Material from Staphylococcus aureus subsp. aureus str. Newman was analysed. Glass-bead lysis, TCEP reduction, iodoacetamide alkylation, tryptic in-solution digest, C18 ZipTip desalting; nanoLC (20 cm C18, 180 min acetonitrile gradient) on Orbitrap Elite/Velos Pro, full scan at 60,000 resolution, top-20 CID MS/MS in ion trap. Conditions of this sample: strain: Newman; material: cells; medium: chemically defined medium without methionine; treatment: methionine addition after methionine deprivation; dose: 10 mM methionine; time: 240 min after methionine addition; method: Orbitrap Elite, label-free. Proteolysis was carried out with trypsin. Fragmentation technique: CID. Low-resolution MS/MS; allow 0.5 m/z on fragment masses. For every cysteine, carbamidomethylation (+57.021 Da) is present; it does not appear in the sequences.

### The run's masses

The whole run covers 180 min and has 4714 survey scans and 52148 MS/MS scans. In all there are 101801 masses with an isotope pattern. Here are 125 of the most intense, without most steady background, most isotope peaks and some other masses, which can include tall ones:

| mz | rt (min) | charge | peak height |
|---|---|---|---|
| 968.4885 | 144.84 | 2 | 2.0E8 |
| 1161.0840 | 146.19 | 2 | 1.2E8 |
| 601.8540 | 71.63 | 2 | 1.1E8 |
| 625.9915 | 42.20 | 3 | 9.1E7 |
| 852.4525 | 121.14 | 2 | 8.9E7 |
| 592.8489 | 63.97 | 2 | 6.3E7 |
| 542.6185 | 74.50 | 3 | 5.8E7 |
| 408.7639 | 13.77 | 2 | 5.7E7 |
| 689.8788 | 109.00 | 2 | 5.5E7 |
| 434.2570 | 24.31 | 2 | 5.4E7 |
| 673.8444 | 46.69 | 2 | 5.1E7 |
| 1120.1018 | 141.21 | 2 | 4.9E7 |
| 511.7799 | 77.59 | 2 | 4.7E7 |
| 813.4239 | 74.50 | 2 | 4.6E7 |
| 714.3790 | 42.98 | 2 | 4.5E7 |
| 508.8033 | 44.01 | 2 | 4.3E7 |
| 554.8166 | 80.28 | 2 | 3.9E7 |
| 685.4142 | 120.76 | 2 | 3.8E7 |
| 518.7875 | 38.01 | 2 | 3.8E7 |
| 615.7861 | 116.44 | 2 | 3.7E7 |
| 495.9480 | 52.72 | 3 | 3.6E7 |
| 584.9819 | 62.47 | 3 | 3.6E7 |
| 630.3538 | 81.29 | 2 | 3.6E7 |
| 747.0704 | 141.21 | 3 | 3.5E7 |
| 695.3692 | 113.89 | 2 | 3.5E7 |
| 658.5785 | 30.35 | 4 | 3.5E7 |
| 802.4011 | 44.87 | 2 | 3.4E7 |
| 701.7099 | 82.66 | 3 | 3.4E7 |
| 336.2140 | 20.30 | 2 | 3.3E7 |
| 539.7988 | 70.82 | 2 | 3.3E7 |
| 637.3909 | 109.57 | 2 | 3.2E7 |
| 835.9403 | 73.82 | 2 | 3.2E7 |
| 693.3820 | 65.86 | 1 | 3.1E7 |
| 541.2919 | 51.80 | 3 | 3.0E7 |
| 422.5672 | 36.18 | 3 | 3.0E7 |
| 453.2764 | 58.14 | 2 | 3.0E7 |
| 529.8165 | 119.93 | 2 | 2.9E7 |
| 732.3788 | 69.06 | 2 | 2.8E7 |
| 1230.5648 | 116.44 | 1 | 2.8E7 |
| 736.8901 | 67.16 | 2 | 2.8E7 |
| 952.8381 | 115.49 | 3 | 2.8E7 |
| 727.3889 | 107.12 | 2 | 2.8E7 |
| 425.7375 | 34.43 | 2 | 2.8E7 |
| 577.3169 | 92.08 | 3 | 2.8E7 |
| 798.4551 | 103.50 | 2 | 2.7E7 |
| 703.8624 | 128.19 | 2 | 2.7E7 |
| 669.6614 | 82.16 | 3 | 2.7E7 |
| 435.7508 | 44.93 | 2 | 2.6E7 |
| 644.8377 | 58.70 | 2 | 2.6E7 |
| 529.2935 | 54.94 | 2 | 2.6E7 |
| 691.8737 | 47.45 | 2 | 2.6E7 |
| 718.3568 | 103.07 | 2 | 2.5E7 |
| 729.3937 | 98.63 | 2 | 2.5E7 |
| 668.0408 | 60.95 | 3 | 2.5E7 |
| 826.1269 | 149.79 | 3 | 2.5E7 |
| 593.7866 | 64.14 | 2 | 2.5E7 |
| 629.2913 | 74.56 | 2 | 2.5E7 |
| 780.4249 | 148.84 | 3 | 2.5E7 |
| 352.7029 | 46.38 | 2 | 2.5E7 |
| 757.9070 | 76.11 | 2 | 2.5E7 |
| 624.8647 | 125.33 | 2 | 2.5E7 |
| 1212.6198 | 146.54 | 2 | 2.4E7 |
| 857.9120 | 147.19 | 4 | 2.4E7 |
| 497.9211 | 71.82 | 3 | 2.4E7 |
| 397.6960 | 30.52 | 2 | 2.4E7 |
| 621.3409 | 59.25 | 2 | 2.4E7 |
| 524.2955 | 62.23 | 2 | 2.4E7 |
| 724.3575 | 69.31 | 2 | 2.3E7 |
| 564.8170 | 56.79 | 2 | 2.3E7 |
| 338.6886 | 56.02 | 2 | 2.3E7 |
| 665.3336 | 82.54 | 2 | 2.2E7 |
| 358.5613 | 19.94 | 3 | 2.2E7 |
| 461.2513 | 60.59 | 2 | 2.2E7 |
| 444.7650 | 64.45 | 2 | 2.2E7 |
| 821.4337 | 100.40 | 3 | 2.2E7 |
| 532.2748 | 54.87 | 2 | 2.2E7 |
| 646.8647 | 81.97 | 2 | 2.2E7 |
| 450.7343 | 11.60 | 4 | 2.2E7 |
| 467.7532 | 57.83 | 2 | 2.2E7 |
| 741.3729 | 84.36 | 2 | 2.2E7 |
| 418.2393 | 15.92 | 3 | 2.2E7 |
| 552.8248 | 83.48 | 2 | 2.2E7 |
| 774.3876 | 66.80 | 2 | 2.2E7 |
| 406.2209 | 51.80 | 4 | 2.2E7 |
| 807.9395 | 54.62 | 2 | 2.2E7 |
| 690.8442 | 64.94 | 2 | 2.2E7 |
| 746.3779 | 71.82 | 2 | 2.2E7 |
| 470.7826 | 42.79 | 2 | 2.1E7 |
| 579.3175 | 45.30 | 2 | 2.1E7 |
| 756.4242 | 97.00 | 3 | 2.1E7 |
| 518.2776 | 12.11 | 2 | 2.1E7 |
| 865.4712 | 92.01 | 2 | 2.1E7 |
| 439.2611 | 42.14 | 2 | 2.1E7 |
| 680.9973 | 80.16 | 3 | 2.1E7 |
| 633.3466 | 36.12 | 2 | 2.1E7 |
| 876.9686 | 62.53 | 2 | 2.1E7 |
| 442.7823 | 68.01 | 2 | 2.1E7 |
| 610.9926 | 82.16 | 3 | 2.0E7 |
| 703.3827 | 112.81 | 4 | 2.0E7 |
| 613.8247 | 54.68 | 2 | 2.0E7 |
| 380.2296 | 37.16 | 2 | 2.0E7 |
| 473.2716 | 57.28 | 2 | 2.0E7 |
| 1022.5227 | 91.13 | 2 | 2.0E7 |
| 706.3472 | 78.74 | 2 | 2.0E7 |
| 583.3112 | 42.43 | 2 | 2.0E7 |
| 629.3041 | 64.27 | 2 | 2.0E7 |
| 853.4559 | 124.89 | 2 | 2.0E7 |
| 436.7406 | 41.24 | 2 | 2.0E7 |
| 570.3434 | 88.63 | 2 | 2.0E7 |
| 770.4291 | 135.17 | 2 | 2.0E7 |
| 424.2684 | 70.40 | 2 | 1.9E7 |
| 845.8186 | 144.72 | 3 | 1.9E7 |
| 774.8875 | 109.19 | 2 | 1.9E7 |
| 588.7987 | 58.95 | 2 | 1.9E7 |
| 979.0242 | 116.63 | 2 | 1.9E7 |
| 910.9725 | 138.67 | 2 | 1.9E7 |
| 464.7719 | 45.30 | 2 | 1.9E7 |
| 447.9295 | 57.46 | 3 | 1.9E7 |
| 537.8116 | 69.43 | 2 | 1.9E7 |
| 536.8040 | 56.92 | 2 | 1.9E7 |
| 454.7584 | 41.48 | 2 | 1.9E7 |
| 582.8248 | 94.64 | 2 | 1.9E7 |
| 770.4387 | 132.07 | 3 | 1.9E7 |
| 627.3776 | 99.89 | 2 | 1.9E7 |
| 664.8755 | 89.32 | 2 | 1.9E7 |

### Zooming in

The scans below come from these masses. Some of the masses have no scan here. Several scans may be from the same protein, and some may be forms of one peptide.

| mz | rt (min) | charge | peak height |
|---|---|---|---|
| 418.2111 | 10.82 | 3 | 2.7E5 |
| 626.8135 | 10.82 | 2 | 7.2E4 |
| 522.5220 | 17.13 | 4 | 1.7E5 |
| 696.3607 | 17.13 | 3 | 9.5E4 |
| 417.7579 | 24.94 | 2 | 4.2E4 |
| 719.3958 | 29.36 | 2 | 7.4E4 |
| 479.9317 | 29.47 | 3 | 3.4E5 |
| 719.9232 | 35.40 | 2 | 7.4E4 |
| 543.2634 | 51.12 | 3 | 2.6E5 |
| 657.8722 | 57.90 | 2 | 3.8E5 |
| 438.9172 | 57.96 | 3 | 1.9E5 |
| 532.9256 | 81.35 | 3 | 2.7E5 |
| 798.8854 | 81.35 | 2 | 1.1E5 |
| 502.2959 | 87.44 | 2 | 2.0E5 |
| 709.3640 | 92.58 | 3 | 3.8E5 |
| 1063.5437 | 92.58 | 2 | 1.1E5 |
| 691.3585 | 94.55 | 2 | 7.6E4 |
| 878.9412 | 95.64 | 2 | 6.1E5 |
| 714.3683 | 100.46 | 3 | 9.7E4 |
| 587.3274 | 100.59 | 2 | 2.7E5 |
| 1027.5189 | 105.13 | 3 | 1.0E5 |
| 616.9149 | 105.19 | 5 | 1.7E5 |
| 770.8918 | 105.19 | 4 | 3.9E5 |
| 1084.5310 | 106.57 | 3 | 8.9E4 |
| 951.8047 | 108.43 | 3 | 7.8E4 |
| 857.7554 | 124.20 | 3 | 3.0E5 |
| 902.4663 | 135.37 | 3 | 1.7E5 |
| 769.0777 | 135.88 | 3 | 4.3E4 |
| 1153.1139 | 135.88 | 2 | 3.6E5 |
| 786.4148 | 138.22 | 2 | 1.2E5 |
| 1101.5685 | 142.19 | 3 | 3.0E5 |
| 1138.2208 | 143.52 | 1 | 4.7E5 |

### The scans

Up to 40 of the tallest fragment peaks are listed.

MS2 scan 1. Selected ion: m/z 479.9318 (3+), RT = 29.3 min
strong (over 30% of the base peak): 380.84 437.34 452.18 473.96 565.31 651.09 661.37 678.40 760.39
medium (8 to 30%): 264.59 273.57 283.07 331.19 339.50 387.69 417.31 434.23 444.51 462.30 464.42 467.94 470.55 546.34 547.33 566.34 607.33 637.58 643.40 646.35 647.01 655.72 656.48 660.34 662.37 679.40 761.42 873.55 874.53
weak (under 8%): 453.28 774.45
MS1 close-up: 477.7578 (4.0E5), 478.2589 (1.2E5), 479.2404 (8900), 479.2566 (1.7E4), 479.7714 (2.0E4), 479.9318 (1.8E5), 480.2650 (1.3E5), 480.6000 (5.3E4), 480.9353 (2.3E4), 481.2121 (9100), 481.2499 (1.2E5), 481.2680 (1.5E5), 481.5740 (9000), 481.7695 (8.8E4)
Peaks accounted for:
  661.37 y5
  651.09 y11^2+
  565.31 b5
  760.39 y6
  678.40 b6
  452.18 b4
  380.84 y6^2+
  437.34 y7^2+
  473.96 parent-H2O^3+
  873.55 y7
  547.33 b5-H2O
  662.37 y5 M+1
  546.34 y4
  679.40 b6 M+1
  761.42 y6 M+1
  417.31 y3
  566.34 b5 M+1
  607.33 y10^2+
  646.35 b11^2+
  434.23 b4-H2O or y11^3+
  637.58 b11-H2O^2+
  453.28 b4 M+1
Ranked matches:
  HSNLILVDENRK, probability 99%
Protein: Rqc2 homolog RqcH (rqcH, A0A0H3K7Q0)

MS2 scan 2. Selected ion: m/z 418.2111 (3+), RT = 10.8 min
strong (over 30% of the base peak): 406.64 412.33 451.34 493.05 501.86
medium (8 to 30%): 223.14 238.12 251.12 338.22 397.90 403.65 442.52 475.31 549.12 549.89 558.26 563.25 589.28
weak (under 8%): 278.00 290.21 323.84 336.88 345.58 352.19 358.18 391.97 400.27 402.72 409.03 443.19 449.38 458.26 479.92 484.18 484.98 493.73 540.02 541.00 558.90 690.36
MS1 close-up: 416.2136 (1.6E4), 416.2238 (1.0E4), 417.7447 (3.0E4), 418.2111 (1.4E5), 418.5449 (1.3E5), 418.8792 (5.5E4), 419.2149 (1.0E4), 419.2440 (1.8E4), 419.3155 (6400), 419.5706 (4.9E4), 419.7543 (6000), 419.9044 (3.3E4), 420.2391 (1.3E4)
Peaks accounted for:
  501.86 y8^2+
  412.33 parent-H2O^3+
  451.34 y7^2+
  251.12 b2
  475.31 y3
  558.26 y9^2+
  223.14 a2
  338.22 y2
  589.28 y4
  563.25 b5
  238.12 y3^2+
  352.19 b3
  690.36 y5
  345.58 y5^2+
  402.72 y6^2+
Ranked matches:
  HLTPNTNHYR, probability 99%
Protein: Rqc2 homolog RqcH (rqcH, A0A0H3K7Q0)

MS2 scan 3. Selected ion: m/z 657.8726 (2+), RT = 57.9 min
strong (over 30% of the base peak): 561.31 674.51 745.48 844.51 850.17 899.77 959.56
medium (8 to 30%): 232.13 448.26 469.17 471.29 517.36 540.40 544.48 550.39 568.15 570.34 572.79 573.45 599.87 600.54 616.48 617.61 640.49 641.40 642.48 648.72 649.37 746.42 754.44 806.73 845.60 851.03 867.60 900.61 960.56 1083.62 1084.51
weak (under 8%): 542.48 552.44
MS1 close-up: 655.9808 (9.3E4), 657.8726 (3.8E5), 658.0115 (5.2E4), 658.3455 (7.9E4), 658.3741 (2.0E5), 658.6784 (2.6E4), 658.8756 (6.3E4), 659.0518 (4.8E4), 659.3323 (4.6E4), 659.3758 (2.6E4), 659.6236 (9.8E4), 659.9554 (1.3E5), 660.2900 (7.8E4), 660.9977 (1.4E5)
Peaks accounted for:
  745.48 y7
  959.56 y9
  674.51 y6
  844.51 y8
  561.31 y5
  570.34 b6
  1083.62 b11
  448.26 y4
  232.13 y2
  641.40 b7
  572.79 y11^2+
  648.72 parent-H2O^2+
  754.44 b8
  867.60 b9
  960.56 y9 M+1
  746.42 y7 M+1
  471.29 b5
  544.48 y10^2+
  845.60 y8 M+1
  642.48 b7 M+1
  1084.51 b11 M+1
  552.44 b6-H2O
Ranked matches:
  GLGKDVALITDGR, probability 99%
Protein: Dihydroxy-acid dehydratase (ilvD, A6QIQ0)

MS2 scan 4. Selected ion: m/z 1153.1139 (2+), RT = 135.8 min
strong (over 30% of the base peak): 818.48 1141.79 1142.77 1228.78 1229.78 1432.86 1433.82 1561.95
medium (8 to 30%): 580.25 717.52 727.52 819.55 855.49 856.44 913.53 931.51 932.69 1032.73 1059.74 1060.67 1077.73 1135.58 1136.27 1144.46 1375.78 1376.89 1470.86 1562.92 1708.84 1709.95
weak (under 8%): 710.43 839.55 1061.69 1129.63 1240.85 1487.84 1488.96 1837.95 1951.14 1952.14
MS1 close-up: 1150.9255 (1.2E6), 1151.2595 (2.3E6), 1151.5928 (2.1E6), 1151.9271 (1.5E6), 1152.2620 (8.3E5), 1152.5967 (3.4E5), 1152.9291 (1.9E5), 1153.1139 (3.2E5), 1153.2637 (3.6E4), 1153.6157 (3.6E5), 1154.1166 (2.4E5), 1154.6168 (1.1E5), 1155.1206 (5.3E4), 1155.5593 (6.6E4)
Peaks accounted for:
  1141.79 y10
  1228.78 y11
  818.48 y7
  1432.86 y13
  1142.77 y10 M+1
  1229.78 y11 M+1
  1433.82 y13 M+1
  1561.95 y14
  1144.46 parent-H2O^2+
  1562.92 y14 M+1
  1060.67 b9-NH3
  1375.78 y12
  580.25 b5-NH3
  819.55 y7 M+1
  931.51 y8
  727.52 b6-NH3
  1077.73 b9
  1376.89 y12 M+1
  1059.74 b9-H2O
  1032.73 y18^2+
  717.52 y6
  932.69 y8 M+1
  1470.86 b13-NH3
  913.53 b8-NH3
  855.49 b7-H2O
  1708.84 y15
  1487.84 b13
  1488.96 b13 M+1
  1061.69 b9-NH3 M+1
  1951.14 y17
  1952.14 y17 M+1
Ranked matches:
  QLLNQFEGFSPLITNEIVSR, probability 99%
Protein: Rqc2 homolog RqcH (rqcH, A0A0H3K7Q0)

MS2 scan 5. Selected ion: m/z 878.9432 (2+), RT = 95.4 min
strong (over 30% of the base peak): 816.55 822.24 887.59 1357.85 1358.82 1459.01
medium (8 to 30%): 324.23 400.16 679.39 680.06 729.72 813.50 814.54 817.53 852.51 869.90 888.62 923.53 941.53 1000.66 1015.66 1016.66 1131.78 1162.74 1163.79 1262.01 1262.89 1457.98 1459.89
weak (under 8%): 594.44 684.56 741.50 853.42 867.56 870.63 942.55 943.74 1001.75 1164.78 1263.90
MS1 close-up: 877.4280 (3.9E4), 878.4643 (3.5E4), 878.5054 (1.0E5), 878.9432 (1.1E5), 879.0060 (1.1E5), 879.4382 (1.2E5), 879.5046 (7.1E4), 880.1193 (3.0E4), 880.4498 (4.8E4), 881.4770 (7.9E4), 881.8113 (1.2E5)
Peaks accounted for:
  1357.85 y13
  1358.82 y13 M+1
  816.55 y8
  822.24 y16^2+
  887.59 y9
  941.53 b10
  400.16 b5
  817.53 y8 M+1
  852.51 b9-H2O
  679.39 y13^2+
  888.62 y9 M+1
  1000.66 y10
  923.53 b10-H2O
  1131.78 y11
  869.90 parent-H2O^2+
  853.42 b9-H2O M+1
  1001.75 y10 M+1
  942.55 b10 M+1
Ranked matches:
  GGPGMPEMLAPTSSIVGR, probability 90%
Protein: Dihydroxy-acid dehydratase (ilvD, A6QIQ0)

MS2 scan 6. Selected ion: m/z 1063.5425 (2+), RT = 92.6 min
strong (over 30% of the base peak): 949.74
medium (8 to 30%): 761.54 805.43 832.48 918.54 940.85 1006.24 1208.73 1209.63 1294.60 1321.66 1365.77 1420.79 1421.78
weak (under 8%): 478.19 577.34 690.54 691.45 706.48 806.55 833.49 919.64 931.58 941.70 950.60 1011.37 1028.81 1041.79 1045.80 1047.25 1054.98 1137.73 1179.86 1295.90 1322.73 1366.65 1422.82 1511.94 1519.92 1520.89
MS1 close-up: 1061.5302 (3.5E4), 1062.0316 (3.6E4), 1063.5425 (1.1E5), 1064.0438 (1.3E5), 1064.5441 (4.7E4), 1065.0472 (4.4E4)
Peaks accounted for:
  949.74 y18^2+
  1006.24 y19^2+
  832.48 y8
  1321.66 y12
  1208.73 y11
  1294.60 b12
  1420.79 y13
  1421.78 y13 M+1
  918.54 b9
  805.43 b8
  1365.77 b13
  761.54 y7
  1209.63 y11 M+1
  1322.73 y12 M+1
  833.49 y8 M+1
  1366.65 b13 M+1
  1519.92 y14
  706.48 b7
  577.34 y5
  1179.86 b11
  1520.89 y14 M+1
  919.64 b9 M+1
  806.55 b8 M+1
Ranked matches:
  DIPGSHVVIFNDAPSDTTIK, probability 99%
Protein: Rqc2 homolog RqcH (rqcH, A0A0H3K7Q0)

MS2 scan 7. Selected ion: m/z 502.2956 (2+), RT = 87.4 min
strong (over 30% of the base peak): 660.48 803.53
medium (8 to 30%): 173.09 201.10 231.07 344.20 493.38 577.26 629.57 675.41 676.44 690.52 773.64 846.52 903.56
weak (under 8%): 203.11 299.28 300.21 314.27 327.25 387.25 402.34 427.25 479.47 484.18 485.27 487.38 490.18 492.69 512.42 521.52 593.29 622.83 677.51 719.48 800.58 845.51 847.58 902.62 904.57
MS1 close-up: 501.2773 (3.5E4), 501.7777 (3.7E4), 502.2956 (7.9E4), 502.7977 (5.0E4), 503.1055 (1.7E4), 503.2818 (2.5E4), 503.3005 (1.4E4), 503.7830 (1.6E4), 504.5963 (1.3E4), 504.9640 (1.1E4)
Peaks accounted for:
  803.53 y7
  690.52 y6
  173.09 a2
  201.10 b2
  493.38 parent-H2O^2+
  577.26 y5
  314.27 b3
  402.34 y7^2+
  800.58 b7
  427.25 b4
  902.62 y8
Ranked matches:
  TVILEIMGK, probability 99%
Protein: Rqc2 homolog RqcH (rqcH, A0A0H3K7Q0)

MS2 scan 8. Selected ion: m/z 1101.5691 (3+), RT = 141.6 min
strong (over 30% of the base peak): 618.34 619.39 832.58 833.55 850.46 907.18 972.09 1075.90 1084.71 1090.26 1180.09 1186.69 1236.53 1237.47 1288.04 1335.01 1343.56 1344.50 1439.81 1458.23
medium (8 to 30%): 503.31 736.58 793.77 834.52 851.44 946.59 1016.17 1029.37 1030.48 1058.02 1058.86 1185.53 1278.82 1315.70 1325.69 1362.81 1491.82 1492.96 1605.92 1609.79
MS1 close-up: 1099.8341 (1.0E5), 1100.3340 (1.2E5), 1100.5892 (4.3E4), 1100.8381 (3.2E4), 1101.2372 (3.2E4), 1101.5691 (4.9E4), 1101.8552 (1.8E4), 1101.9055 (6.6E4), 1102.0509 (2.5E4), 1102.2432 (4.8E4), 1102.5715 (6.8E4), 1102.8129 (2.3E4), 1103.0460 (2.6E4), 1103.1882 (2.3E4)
Peaks accounted for:
  1236.53 y24^2+
  832.58 b9
  833.55 y7
  850.46 b19^2+
  619.39 y5
  1491.82 y13
  1492.96 y13 M+1
  793.77 b18^2+
  1362.81 y12
  834.52 y7 M+1
  946.59 y8
Ranked matches:
  GIAVGHISPEAASGGPIALIEDGDEITIDLTN(deam)R, probability 50%
  GIAVGHISPEAASGGPIALIEDGDEITIDLTNR isolated at M+1, probability 10%
  none of these, probability 40%
Protein: Dihydroxy-acid dehydratase (ilvD, A6QIQ0), if the peptide is right

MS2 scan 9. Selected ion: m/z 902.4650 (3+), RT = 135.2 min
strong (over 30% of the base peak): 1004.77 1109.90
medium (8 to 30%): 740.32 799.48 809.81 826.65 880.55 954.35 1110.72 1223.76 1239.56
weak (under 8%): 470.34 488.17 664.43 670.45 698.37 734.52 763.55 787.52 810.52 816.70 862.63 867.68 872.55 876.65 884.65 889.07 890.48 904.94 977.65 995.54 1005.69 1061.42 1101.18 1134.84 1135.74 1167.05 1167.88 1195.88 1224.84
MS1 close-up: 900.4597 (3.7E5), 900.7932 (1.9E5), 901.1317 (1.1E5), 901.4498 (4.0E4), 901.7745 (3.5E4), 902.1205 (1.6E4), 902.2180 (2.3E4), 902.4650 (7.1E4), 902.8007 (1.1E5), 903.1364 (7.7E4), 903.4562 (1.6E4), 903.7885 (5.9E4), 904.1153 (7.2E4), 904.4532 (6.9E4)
Peaks accounted for:
  1109.90 y22^2+
  1004.77 y20^2+
  954.35 y19^2+
  740.32 y22^3+
  880.55 b9-H2O
  1223.76 y13
  1239.56 y25^2+
  826.65 y25^3+
  799.48 b8 or y16^2+
  1195.88 y24^2+
  698.37 b7
  1224.84 y13 M+1
  488.17 b5
  664.43 y8
  995.54 b10
  763.55 y9
  876.65 y10
  977.65 b10-H2O
  470.34 b5-H2O
Ranked matches:
  DISGDPITVPLNEMPHLLVAGSTGSGK, probability 99%
Protein: DNA translocase FtsK (ftsK, P64164)

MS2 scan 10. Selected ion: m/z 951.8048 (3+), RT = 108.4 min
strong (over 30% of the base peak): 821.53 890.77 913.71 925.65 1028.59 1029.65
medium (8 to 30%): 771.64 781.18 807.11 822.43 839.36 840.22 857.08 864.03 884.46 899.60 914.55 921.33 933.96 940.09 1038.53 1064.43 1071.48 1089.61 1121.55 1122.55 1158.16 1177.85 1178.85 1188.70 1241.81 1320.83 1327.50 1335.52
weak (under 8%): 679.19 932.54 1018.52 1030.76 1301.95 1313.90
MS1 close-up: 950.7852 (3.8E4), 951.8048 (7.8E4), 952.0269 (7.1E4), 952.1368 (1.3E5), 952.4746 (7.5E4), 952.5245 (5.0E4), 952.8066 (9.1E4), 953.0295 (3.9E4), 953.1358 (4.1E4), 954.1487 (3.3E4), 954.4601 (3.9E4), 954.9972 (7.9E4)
Peaks accounted for:
  890.77 y25^3+
  913.71 b18^2+
  1028.59 y9
  1029.65 y9 M+1
  864.03 b17^2+
  1335.52 y25^2+
  807.11 b15^2+
  771.64 b14^2+
  839.36 y16^2+
  1241.81 y12
Ranked matches:
  IAPSSSYSMHDVHEAGGVPAIINELMK, probability 90%
Protein: Dihydroxy-acid dehydratase (ilvD, A6QIQ0)

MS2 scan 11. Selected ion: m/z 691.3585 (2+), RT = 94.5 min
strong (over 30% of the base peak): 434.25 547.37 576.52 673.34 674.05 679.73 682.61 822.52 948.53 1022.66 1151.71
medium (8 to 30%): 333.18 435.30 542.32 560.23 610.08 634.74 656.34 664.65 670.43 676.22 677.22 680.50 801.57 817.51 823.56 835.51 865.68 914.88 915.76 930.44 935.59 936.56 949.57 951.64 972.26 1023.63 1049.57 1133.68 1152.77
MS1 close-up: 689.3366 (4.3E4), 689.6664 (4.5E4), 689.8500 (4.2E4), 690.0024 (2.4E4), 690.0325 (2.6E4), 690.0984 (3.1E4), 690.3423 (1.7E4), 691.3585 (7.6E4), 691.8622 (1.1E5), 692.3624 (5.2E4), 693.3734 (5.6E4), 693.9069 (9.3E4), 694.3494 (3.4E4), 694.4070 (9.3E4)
Peaks accounted for:
  822.52 y7
  434.25 y4
  682.61 parent-H2O^2+
  948.53 b8
  1151.71 y10
  1022.66 y9
  547.37 y5
  576.52 y10^2+
  823.56 y7 M+1
  542.32 b5-H2O
  333.18 y3
  835.51 b7
  560.23 b5
  935.59 y8
  1023.63 y9 M+1
  670.43 b6-H2O
  1133.68 y10-H2O or b10-NH3
  435.30 y4 M+1
  1049.57 b9
  930.44 b8-H2O
  1152.77 y10 M+1
  949.57 b8 M+1
  817.51 b7-H2O
Ranked matches:
  MVESLQFLTTGR, probability 99%
Protein: Rqc2 homolog RqcH (rqcH, A0A0H3K7Q0)

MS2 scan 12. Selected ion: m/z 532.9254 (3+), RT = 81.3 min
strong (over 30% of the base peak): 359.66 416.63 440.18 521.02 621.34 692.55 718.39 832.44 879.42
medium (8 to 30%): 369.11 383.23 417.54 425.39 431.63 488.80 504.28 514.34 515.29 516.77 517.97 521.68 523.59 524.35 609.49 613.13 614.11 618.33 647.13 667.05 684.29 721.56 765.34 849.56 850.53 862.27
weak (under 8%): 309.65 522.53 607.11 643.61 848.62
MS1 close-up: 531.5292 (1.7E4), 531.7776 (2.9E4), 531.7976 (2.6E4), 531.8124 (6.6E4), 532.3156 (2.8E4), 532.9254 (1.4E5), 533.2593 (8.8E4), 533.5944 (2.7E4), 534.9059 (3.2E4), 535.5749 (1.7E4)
Peaks accounted for:
  359.66 y6^2+
  718.39 y6
  832.44 y7
  879.42 b7
  440.18 b7^2+
  621.34 y5
  416.63 y7^2+
  765.34 b6
  618.33 b5
  383.23 b6^2+
  488.80 b8^2+
  309.65 b5^2+
Ranked matches:
  KYDNPFNPPMFAR, probability 99%
Protein: Rqc2 homolog RqcH (rqcH, A0A0H3K7Q0)

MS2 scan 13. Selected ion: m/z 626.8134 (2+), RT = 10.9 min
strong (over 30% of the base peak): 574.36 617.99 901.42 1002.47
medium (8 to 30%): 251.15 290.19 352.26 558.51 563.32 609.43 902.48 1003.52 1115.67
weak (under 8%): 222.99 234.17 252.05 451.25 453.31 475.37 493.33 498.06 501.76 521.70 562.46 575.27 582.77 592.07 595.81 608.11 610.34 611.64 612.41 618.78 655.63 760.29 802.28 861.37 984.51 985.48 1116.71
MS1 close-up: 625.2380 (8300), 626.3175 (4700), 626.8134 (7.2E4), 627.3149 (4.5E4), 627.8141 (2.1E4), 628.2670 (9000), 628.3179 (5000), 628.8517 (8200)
The same neutral mass as scan 2, in a different charge state and at about the same time. Shared peaks include that scan's b2, b3, b5, y3, y7^2+, y8^2+ and y9^2+.
Peaks accounted for:
  617.99 parent-H2O^2+
  1002.47 y8
  901.42 y7
  251.15 b2
  1003.52 y8 M+1
  902.48 y7 M+1
  558.51 y9^2+
  352.26 b3
  1115.67 y9
  563.32 b5
  985.48 y8-NH3
  501.76 y8^2+
  760.29 b7-H2O
  984.51 y8-H2O
  451.25 y7^2+
  234.17 b2-NH3
  1116.71 y9 M+1
  475.37 y3
Ranked matches:
  HLTPNTNHYR, probability 99%
Protein: Rqc2 homolog RqcH (rqcH, A0A0H3K7Q0)

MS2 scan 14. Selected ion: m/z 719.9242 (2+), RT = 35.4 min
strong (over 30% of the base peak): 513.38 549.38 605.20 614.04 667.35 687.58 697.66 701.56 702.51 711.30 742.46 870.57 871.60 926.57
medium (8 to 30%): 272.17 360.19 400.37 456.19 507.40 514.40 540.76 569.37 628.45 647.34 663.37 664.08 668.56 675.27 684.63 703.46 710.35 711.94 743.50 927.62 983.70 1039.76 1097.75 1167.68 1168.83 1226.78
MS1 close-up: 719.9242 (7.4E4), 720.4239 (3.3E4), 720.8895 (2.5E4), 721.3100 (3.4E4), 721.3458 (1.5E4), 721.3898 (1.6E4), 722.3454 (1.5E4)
Peaks accounted for:
  870.57 y7
  711.30 parent-H2O^2+
  513.38 y4
  614.04 y10^2+
  926.57 b8
  742.46 y6
  871.60 y7 M+1
  549.38 y9^2+
  663.37 y11^2+
  272.17 y2
  927.62 b8 M+1
  569.37 b5
  983.70 y8
  1167.68 b10
  456.19 b4
  628.45 y5
  514.40 y4 M+1
  1097.75 y9
  743.50 y6 M+1
  1226.78 y10
  1039.76 b9
  400.37 y3
  1168.83 b10 M+1
Ranked matches:
  LVENIKNDLKPR, probability 80%
  LVENIKNDIKPR, probability 15%
Protein: Dihydroxy-acid dehydratase (ilvD, A6QIQ0)

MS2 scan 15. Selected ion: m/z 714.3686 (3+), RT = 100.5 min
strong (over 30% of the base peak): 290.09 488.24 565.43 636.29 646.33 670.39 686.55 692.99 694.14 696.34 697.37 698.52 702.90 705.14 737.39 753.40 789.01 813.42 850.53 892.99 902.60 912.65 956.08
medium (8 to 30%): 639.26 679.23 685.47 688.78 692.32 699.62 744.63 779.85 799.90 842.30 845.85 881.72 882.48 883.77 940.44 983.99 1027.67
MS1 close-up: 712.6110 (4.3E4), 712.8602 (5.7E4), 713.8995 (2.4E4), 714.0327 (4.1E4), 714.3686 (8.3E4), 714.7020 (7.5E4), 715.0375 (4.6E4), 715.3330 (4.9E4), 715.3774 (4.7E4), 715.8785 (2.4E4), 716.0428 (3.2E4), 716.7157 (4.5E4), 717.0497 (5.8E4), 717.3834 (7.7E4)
Peaks accounted for:
  737.39 y6
  702.90 b12^2+
  646.33 b11^2+
  636.29 y5
  753.40 b13^2+
  850.53 y7
  565.43 y4
  902.60 b16^2+
  789.01 b14^2+
  983.99 b17^2+
  744.63 b13-H2O^2+
  779.85 b14-H2O^2+
  842.30 y14^2+
  845.85 b15^2+
Ranked matches:
  NKDTEQLYGELITANIYR, probability 90%
Protein: Rqc2 homolog RqcH (rqcH, A0A0H3K7Q0)

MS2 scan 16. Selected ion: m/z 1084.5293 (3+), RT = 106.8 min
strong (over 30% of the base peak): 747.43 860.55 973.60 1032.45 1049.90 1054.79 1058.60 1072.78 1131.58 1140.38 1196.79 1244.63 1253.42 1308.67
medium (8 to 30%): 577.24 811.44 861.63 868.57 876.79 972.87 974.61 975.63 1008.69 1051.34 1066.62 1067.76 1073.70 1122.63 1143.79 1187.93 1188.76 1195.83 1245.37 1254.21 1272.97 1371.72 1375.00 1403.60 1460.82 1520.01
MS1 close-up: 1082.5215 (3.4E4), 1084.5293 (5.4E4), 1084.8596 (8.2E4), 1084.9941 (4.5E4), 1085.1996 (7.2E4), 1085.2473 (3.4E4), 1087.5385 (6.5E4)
Peaks accounted for:
  747.43 y6
  973.60 y8
  860.55 y7
  1253.42 b23^2+
  1140.38 b21^2+
  1196.79 b22^2+
  1032.45 b9
  1072.78 y9
  1308.67 b11
  1054.79 b19^2+
  974.61 y8 M+1
  972.87 y18^2+
  1371.72 y12
  577.24 y4
  861.63 y7 M+1
  1143.79 y10
  1073.70 y9 M+1
  1520.01 y27^2+
  876.79 b16^2+
Ranked matches:
  NVNNNHEPIYISGNNAENNAVIIGLEDWK, probability 90%
Protein: Antitoxin (stbD, A0A0H3KAD9)

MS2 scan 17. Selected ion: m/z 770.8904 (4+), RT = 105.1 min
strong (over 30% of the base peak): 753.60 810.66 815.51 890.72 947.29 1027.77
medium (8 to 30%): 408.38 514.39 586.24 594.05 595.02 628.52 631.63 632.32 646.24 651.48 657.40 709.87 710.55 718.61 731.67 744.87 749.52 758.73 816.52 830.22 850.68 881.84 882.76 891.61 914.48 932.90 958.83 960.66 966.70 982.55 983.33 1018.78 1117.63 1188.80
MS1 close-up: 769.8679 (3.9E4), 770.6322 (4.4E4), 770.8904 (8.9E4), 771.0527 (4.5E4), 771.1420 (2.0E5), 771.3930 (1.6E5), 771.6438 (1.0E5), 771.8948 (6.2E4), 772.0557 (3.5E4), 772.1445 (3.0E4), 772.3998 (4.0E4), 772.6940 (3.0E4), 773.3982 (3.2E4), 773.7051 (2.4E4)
Peaks accounted for:
  890.72 y15^2+
  815.51 y7
  947.29 y16^2+
  810.66 y14^2+
  1027.77 y9 or b18^2+
  753.60 y13^2+
  408.38 y7^2+ or y3-NH3
  816.52 y7 M+1
  982.55 y17^2+
  914.48 y8
  1188.80 b11
  646.24 b6
  514.39 y9^2+ or b5-H2O
  1117.63 b10
  850.68 y22^3+
  718.61 y6
  651.48 b12^2+
Ranked matches:
  SPTDMNKPFVAICNSYIDIVPGHVHLR, probability 99%
Protein: Dihydroxy-acid dehydratase (ilvD, A6QIQ0)

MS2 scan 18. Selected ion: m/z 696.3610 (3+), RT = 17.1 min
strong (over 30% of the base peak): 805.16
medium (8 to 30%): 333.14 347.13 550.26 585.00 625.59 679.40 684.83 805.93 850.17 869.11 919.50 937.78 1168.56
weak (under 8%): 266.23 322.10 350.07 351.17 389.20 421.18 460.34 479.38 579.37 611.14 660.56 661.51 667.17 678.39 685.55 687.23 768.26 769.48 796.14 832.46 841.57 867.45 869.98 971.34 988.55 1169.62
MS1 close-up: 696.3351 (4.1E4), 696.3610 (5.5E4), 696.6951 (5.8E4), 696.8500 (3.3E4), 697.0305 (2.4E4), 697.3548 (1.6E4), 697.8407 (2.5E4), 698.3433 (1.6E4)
Peaks accounted for:
  805.16 y15^2+
  625.59 y17^3+
  585.00 y10^2+
  869.11 y16^2+
  1168.56 y10
  684.83 y12^2+
  937.78 y17^2+
  333.14 b3-H2O
  919.50 b9
  850.17 b16^2+
  479.38 b4
  768.26 y6
  1169.62 y10 M+1
  460.34 b9^2+
  660.56 b13^2+
  867.45 y7
  667.17 y5
  389.20 y3
Ranked matches:
  NVHKPSGAKPGFVTYDNQK, probability 99%
Protein: Rqc2 homolog RqcH (rqcH, A0A0H3K7Q0)

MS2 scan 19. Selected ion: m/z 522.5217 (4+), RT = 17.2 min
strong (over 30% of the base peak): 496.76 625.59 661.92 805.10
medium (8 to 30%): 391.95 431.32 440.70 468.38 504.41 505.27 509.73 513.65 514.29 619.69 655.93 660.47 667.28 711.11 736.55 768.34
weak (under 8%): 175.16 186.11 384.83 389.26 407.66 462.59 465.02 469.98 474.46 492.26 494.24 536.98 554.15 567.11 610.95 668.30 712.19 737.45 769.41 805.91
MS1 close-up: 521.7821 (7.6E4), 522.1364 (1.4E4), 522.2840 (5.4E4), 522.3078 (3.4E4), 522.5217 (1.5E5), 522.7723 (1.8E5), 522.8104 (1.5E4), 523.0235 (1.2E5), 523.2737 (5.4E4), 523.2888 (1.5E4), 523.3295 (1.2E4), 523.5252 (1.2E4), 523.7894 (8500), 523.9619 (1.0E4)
Same neutral mass as scan 18, in a different charge state and at about the same time. Shared peaks include that scan's b13^2+, y3, y5, y6, y15^2+ and y17^3+.
Peaks accounted for:
  625.59 y17^3+
  805.10 y15^2+
  768.34 y6
  504.41 y4
  667.28 y5
  440.70 b13^3+
  660.47 b13^2+
  711.11 b14^2+
  610.95 b12^2+
  186.11 a2
  384.83 y6^2+
  668.30 y5 M+1
  769.41 y6 M+1
  389.26 y3
Ranked matches:
  NVHKPSGAKPGFVTYDNQK, probability 90%
Protein: Rqc2 homolog RqcH (rqcH, A0A0H3K7Q0)

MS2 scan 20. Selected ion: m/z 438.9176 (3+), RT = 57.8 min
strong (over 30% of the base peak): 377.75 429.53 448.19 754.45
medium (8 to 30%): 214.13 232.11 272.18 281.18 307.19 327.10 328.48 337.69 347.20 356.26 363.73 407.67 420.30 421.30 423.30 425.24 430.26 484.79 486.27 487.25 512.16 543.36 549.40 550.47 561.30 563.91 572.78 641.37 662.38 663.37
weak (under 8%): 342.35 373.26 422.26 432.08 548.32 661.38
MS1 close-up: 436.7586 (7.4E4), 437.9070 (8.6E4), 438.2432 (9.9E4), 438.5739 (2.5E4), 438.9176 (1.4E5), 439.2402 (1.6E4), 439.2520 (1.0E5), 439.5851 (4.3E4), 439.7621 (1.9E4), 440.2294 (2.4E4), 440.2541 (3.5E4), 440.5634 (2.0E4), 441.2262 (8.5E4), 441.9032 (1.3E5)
The same neutral mass as scan 3, in a different charge state and at about the same time. The peaks in common include that scan's b7, b8, y2, y4, y5 and y11^2+.
Peaks accounted for:
  448.19 y4
  754.45 b8
  377.75 b8^2+
  561.30 y5
  641.37 b7
  281.18 y5^2+
  347.20 y3
  430.26 y4-H2O
  484.79 b10^2+
  572.78 y11^2+
  214.13 y2-H2O
  356.26 b4
  232.11 y2
  337.69 y6^2+
  425.24 b9-H2O^2+
  373.26 y7^2+
Ranked matches:
  GLGKDVALITDGR, probability 99%
Protein: Dihydroxy-acid dehydratase (ilvD, A6QIQ0)

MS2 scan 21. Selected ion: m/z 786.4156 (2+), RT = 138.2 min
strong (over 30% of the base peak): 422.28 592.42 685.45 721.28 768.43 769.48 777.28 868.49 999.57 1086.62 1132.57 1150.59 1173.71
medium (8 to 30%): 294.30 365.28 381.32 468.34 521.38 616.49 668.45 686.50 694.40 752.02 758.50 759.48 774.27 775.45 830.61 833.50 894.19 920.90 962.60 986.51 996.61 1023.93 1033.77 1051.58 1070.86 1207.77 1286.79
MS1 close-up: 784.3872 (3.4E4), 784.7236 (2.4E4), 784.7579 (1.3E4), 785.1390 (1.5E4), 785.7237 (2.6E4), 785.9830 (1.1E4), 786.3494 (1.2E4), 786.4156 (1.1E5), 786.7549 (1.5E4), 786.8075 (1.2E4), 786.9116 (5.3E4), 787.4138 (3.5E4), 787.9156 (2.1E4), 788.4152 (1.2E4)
Peaks accounted for:
  868.49 y8
  1173.71 y11
  422.28 y4
  1086.62 y10
  1150.59 b11
  777.28 parent-H2O^2+
  999.57 y9
  1132.57 b11-H2O
  721.28 y7
  592.42 y6
  521.38 y5
  694.40 y13^2+
  365.28 y3
  1207.77 b12
  1051.58 b10
  833.50 b8-H2O
  1286.79 y12
  381.32 b4-H2O
  294.30 y2
  468.34 b5-H2O
  962.60 b9-H2O
Ranked matches:
  ALTLSSMFEAVGAFK, probability 90%
Protein: Dihydroxy-acid dehydratase (ilvD, A6QIQ0)

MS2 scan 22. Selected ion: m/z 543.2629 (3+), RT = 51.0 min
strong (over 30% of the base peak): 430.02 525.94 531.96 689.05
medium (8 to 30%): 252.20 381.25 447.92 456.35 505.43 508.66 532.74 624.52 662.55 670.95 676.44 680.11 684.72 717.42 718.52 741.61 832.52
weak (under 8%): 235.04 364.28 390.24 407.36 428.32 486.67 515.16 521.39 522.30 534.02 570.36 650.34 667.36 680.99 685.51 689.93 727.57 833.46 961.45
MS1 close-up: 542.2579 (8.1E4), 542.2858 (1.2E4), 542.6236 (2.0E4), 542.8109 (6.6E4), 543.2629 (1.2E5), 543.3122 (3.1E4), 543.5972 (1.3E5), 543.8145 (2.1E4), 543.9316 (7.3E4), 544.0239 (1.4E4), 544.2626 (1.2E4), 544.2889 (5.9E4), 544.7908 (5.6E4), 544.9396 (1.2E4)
Peaks accounted for:
  689.05 y11^2+
  505.43 y12^3+
  624.52 y10^2+
  680.11 y11-H2O^2+
  717.42 y5
  741.61 b12^2+
  832.52 y6
  684.72 b11^2+
  381.25 b3
  718.52 y5 M+1
  456.35 b8^2+
  252.20 b2
  570.36 y4
  667.36 b6
  650.34 b6-NH3
  961.45 y7
  407.36 y3
  833.46 y6 M+1
Ranked matches:
  NHETGKEDFYFIK, probability 99%
Protein: Rqc2 homolog RqcH (rqcH, A0A0H3K7Q0)

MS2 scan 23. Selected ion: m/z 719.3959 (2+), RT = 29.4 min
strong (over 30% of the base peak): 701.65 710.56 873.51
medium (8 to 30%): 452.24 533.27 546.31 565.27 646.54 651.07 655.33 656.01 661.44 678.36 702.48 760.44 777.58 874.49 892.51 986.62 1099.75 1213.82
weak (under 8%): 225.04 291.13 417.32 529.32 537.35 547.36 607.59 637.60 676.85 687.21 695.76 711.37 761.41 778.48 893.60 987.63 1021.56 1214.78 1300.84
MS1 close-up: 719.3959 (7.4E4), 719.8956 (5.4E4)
The same neutral mass as scan 1, in a different charge state and at about the same time. Recurring here: that scan's b6, b11^2+, y3, y4, y6, y7, y10^2+ and y11^2+.
Peaks accounted for:
  710.56 parent-H2O^2+
  873.51 y7
  646.54 b11^2+
  546.31 y4
  892.51 b8
  986.62 y8
  661.44 y5 or b6-NH3
  760.44 y6
  565.27 b5
  651.07 y11^2+
  1213.82 y10
  452.24 b4
  777.58 b7
  1099.75 y9
  678.36 b6
  607.59 y10^2+
  529.32 y4-NH3
  1214.78 y10 M+1
  893.60 b8 M+1
  1300.84 y11
  417.32 y3
  778.48 b7 M+1
  537.35 a5
  225.04 b2
  1021.56 b9
  761.41 y6 M+1
  987.63 y8 M+1
Ranked matches:
  HSNLILVDENRK, probability 99%
Protein: Rqc2 homolog RqcH (rqcH, A0A0H3K7Q0)

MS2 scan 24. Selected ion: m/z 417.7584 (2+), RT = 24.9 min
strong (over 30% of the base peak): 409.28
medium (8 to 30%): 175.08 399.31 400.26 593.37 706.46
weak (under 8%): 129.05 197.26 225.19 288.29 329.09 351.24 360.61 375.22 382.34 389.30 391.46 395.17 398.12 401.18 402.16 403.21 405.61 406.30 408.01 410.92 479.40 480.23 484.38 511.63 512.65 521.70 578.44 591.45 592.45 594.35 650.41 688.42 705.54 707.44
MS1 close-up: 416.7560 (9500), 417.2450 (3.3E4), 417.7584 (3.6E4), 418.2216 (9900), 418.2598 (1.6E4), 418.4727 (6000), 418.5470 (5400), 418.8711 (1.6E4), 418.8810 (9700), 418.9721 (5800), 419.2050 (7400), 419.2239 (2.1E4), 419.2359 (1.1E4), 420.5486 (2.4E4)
Peaks accounted for:
  593.37 y5
  706.46 y6
  351.24 y3
  129.05 y1-H2O
  707.44 y6 M+1
  594.35 y5 M+1
  225.19 b2-NH3
  484.38 b4
Ranked matches:
  KIIEGFK, probability 95%
Protein: Rqc2 homolog RqcH (rqcH, A0A0H3K7Q0)

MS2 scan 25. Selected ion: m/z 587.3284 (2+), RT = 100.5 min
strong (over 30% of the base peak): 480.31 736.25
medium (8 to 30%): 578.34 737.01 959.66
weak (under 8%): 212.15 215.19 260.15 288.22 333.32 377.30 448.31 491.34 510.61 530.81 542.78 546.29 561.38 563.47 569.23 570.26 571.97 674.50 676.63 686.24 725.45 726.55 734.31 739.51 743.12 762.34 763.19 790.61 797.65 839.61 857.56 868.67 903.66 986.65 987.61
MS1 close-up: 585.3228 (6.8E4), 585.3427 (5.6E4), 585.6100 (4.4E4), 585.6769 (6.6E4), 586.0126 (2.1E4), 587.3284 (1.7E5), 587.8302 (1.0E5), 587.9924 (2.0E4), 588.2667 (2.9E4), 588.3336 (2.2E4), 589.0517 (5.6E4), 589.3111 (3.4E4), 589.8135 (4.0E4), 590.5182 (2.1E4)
Peaks accounted for:
  480.31 y9^2+
  959.66 y9
  578.34 parent-H2O^2+
  448.31 y4
  288.22 y2-H2O
  377.30 y3
  561.38 y5
  726.55 b7
  215.19 b2
  674.50 y6
  530.81 y10^2+
  868.67 b9
  797.65 b8
Ranked matches:
  ITPGMILAAMR, probability 99%
Protein: Dihydroxy-acid dehydratase (ilvD, A6QIQ0)

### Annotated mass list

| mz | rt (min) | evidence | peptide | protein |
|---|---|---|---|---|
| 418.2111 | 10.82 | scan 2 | HLTPNTNHYR | rqcH |
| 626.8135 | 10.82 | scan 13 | HLTPNTNHYR | rqcH |
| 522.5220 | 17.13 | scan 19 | NVHKPSGAKPGFVTYDNQK | rqcH |
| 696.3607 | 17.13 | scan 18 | NVHKPSGAKPGFVTYDNQK | rqcH |
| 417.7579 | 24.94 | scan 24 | KIIEGFK | rqcH |
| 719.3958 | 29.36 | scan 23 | HSNLILVDENRK | rqcH |
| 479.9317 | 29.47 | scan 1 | HSNLILVDENRK | rqcH |
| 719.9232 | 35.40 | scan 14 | LVENIKNDLKPR (I or L uncertain) | ilvD |
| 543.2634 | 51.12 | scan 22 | NHETGKEDFYFIK | rqcH |
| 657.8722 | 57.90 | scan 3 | GLGKDVALITDGR | ilvD |
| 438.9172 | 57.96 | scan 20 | GLGKDVALITDGR | ilvD |
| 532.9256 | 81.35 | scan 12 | KYDNPFNPPMFAR | rqcH |
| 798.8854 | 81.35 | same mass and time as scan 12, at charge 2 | KYDNPFNPPMFAR | rqcH |
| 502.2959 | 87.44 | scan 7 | TVILEIMGK | rqcH |
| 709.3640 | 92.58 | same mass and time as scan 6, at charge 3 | DIPGSHVVIFNDAPSDTTIK | rqcH |
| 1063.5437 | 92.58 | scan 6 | DIPGSHVVIFNDAPSDTTIK | rqcH |
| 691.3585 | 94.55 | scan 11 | MVESLQFLTTGR | rqcH |
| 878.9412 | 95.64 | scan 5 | GGPGMPEMLAPTSSIVGR | ilvD |
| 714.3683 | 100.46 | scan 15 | NKDTEQLYGELITANIYR | rqcH |
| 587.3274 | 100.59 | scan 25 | ITPGMILAAMR | ilvD |
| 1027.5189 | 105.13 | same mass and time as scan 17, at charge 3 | SPTDMNKPFVAICNSYIDIVPGHVHLR | ilvD |
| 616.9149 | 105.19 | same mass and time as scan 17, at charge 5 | SPTDMNKPFVAICNSYIDIVPGHVHLR | ilvD |
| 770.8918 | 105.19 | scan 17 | SPTDMNKPFVAICNSYIDIVPGHVHLR | ilvD |
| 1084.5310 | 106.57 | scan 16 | NVNNNHEPIYISGNNAENNAVIIGLEDWK | stbD |
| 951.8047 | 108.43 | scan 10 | IAPSSSYSMHDVHEAGGVPAIINELMK | ilvD |
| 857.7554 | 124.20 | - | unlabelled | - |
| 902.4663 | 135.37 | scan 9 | DISGDPITVPLNEMPHLLVAGSTGSGK | ftsK |
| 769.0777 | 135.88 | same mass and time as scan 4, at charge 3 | QLLNQFEGFSPLITNEIVSR | rqcH |
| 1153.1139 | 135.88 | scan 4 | QLLNQFEGFSPLITNEIVSR | rqcH |
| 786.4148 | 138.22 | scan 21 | ALTLSSMFEAVGAFK | ilvD |
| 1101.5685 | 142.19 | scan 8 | GIAVGHISPEAASGGPIALIEDGDEITIDLTN(deam)R (uncertain) | ilvD, if the peptide is right |
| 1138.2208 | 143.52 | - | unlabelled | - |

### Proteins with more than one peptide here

- Scans 1, 2, 4, 6, 7, 11, 12, 13, 15, 18, 19, 22, 23 and 24: 11 peptides of Rqc2 homolog RqcH (rqcH, A0A0H3K7Q0). These scans cover residues 11-22, 64-76, 116-152, 193-212, 243-255, 320-337, 484-503 and 530-548 of its 565 residues.
- Scans 3, 5, 10, 14, 17, 20, 21 and 25: 7 peptides of Dihydroxy-acid dehydratase (ilvD, A6QIQ0). These scans cover residues 27-53, 124-134, 157-171, 238-249, 306-332 and 440-470 of its 562 residues. Scan 8 may belong here too.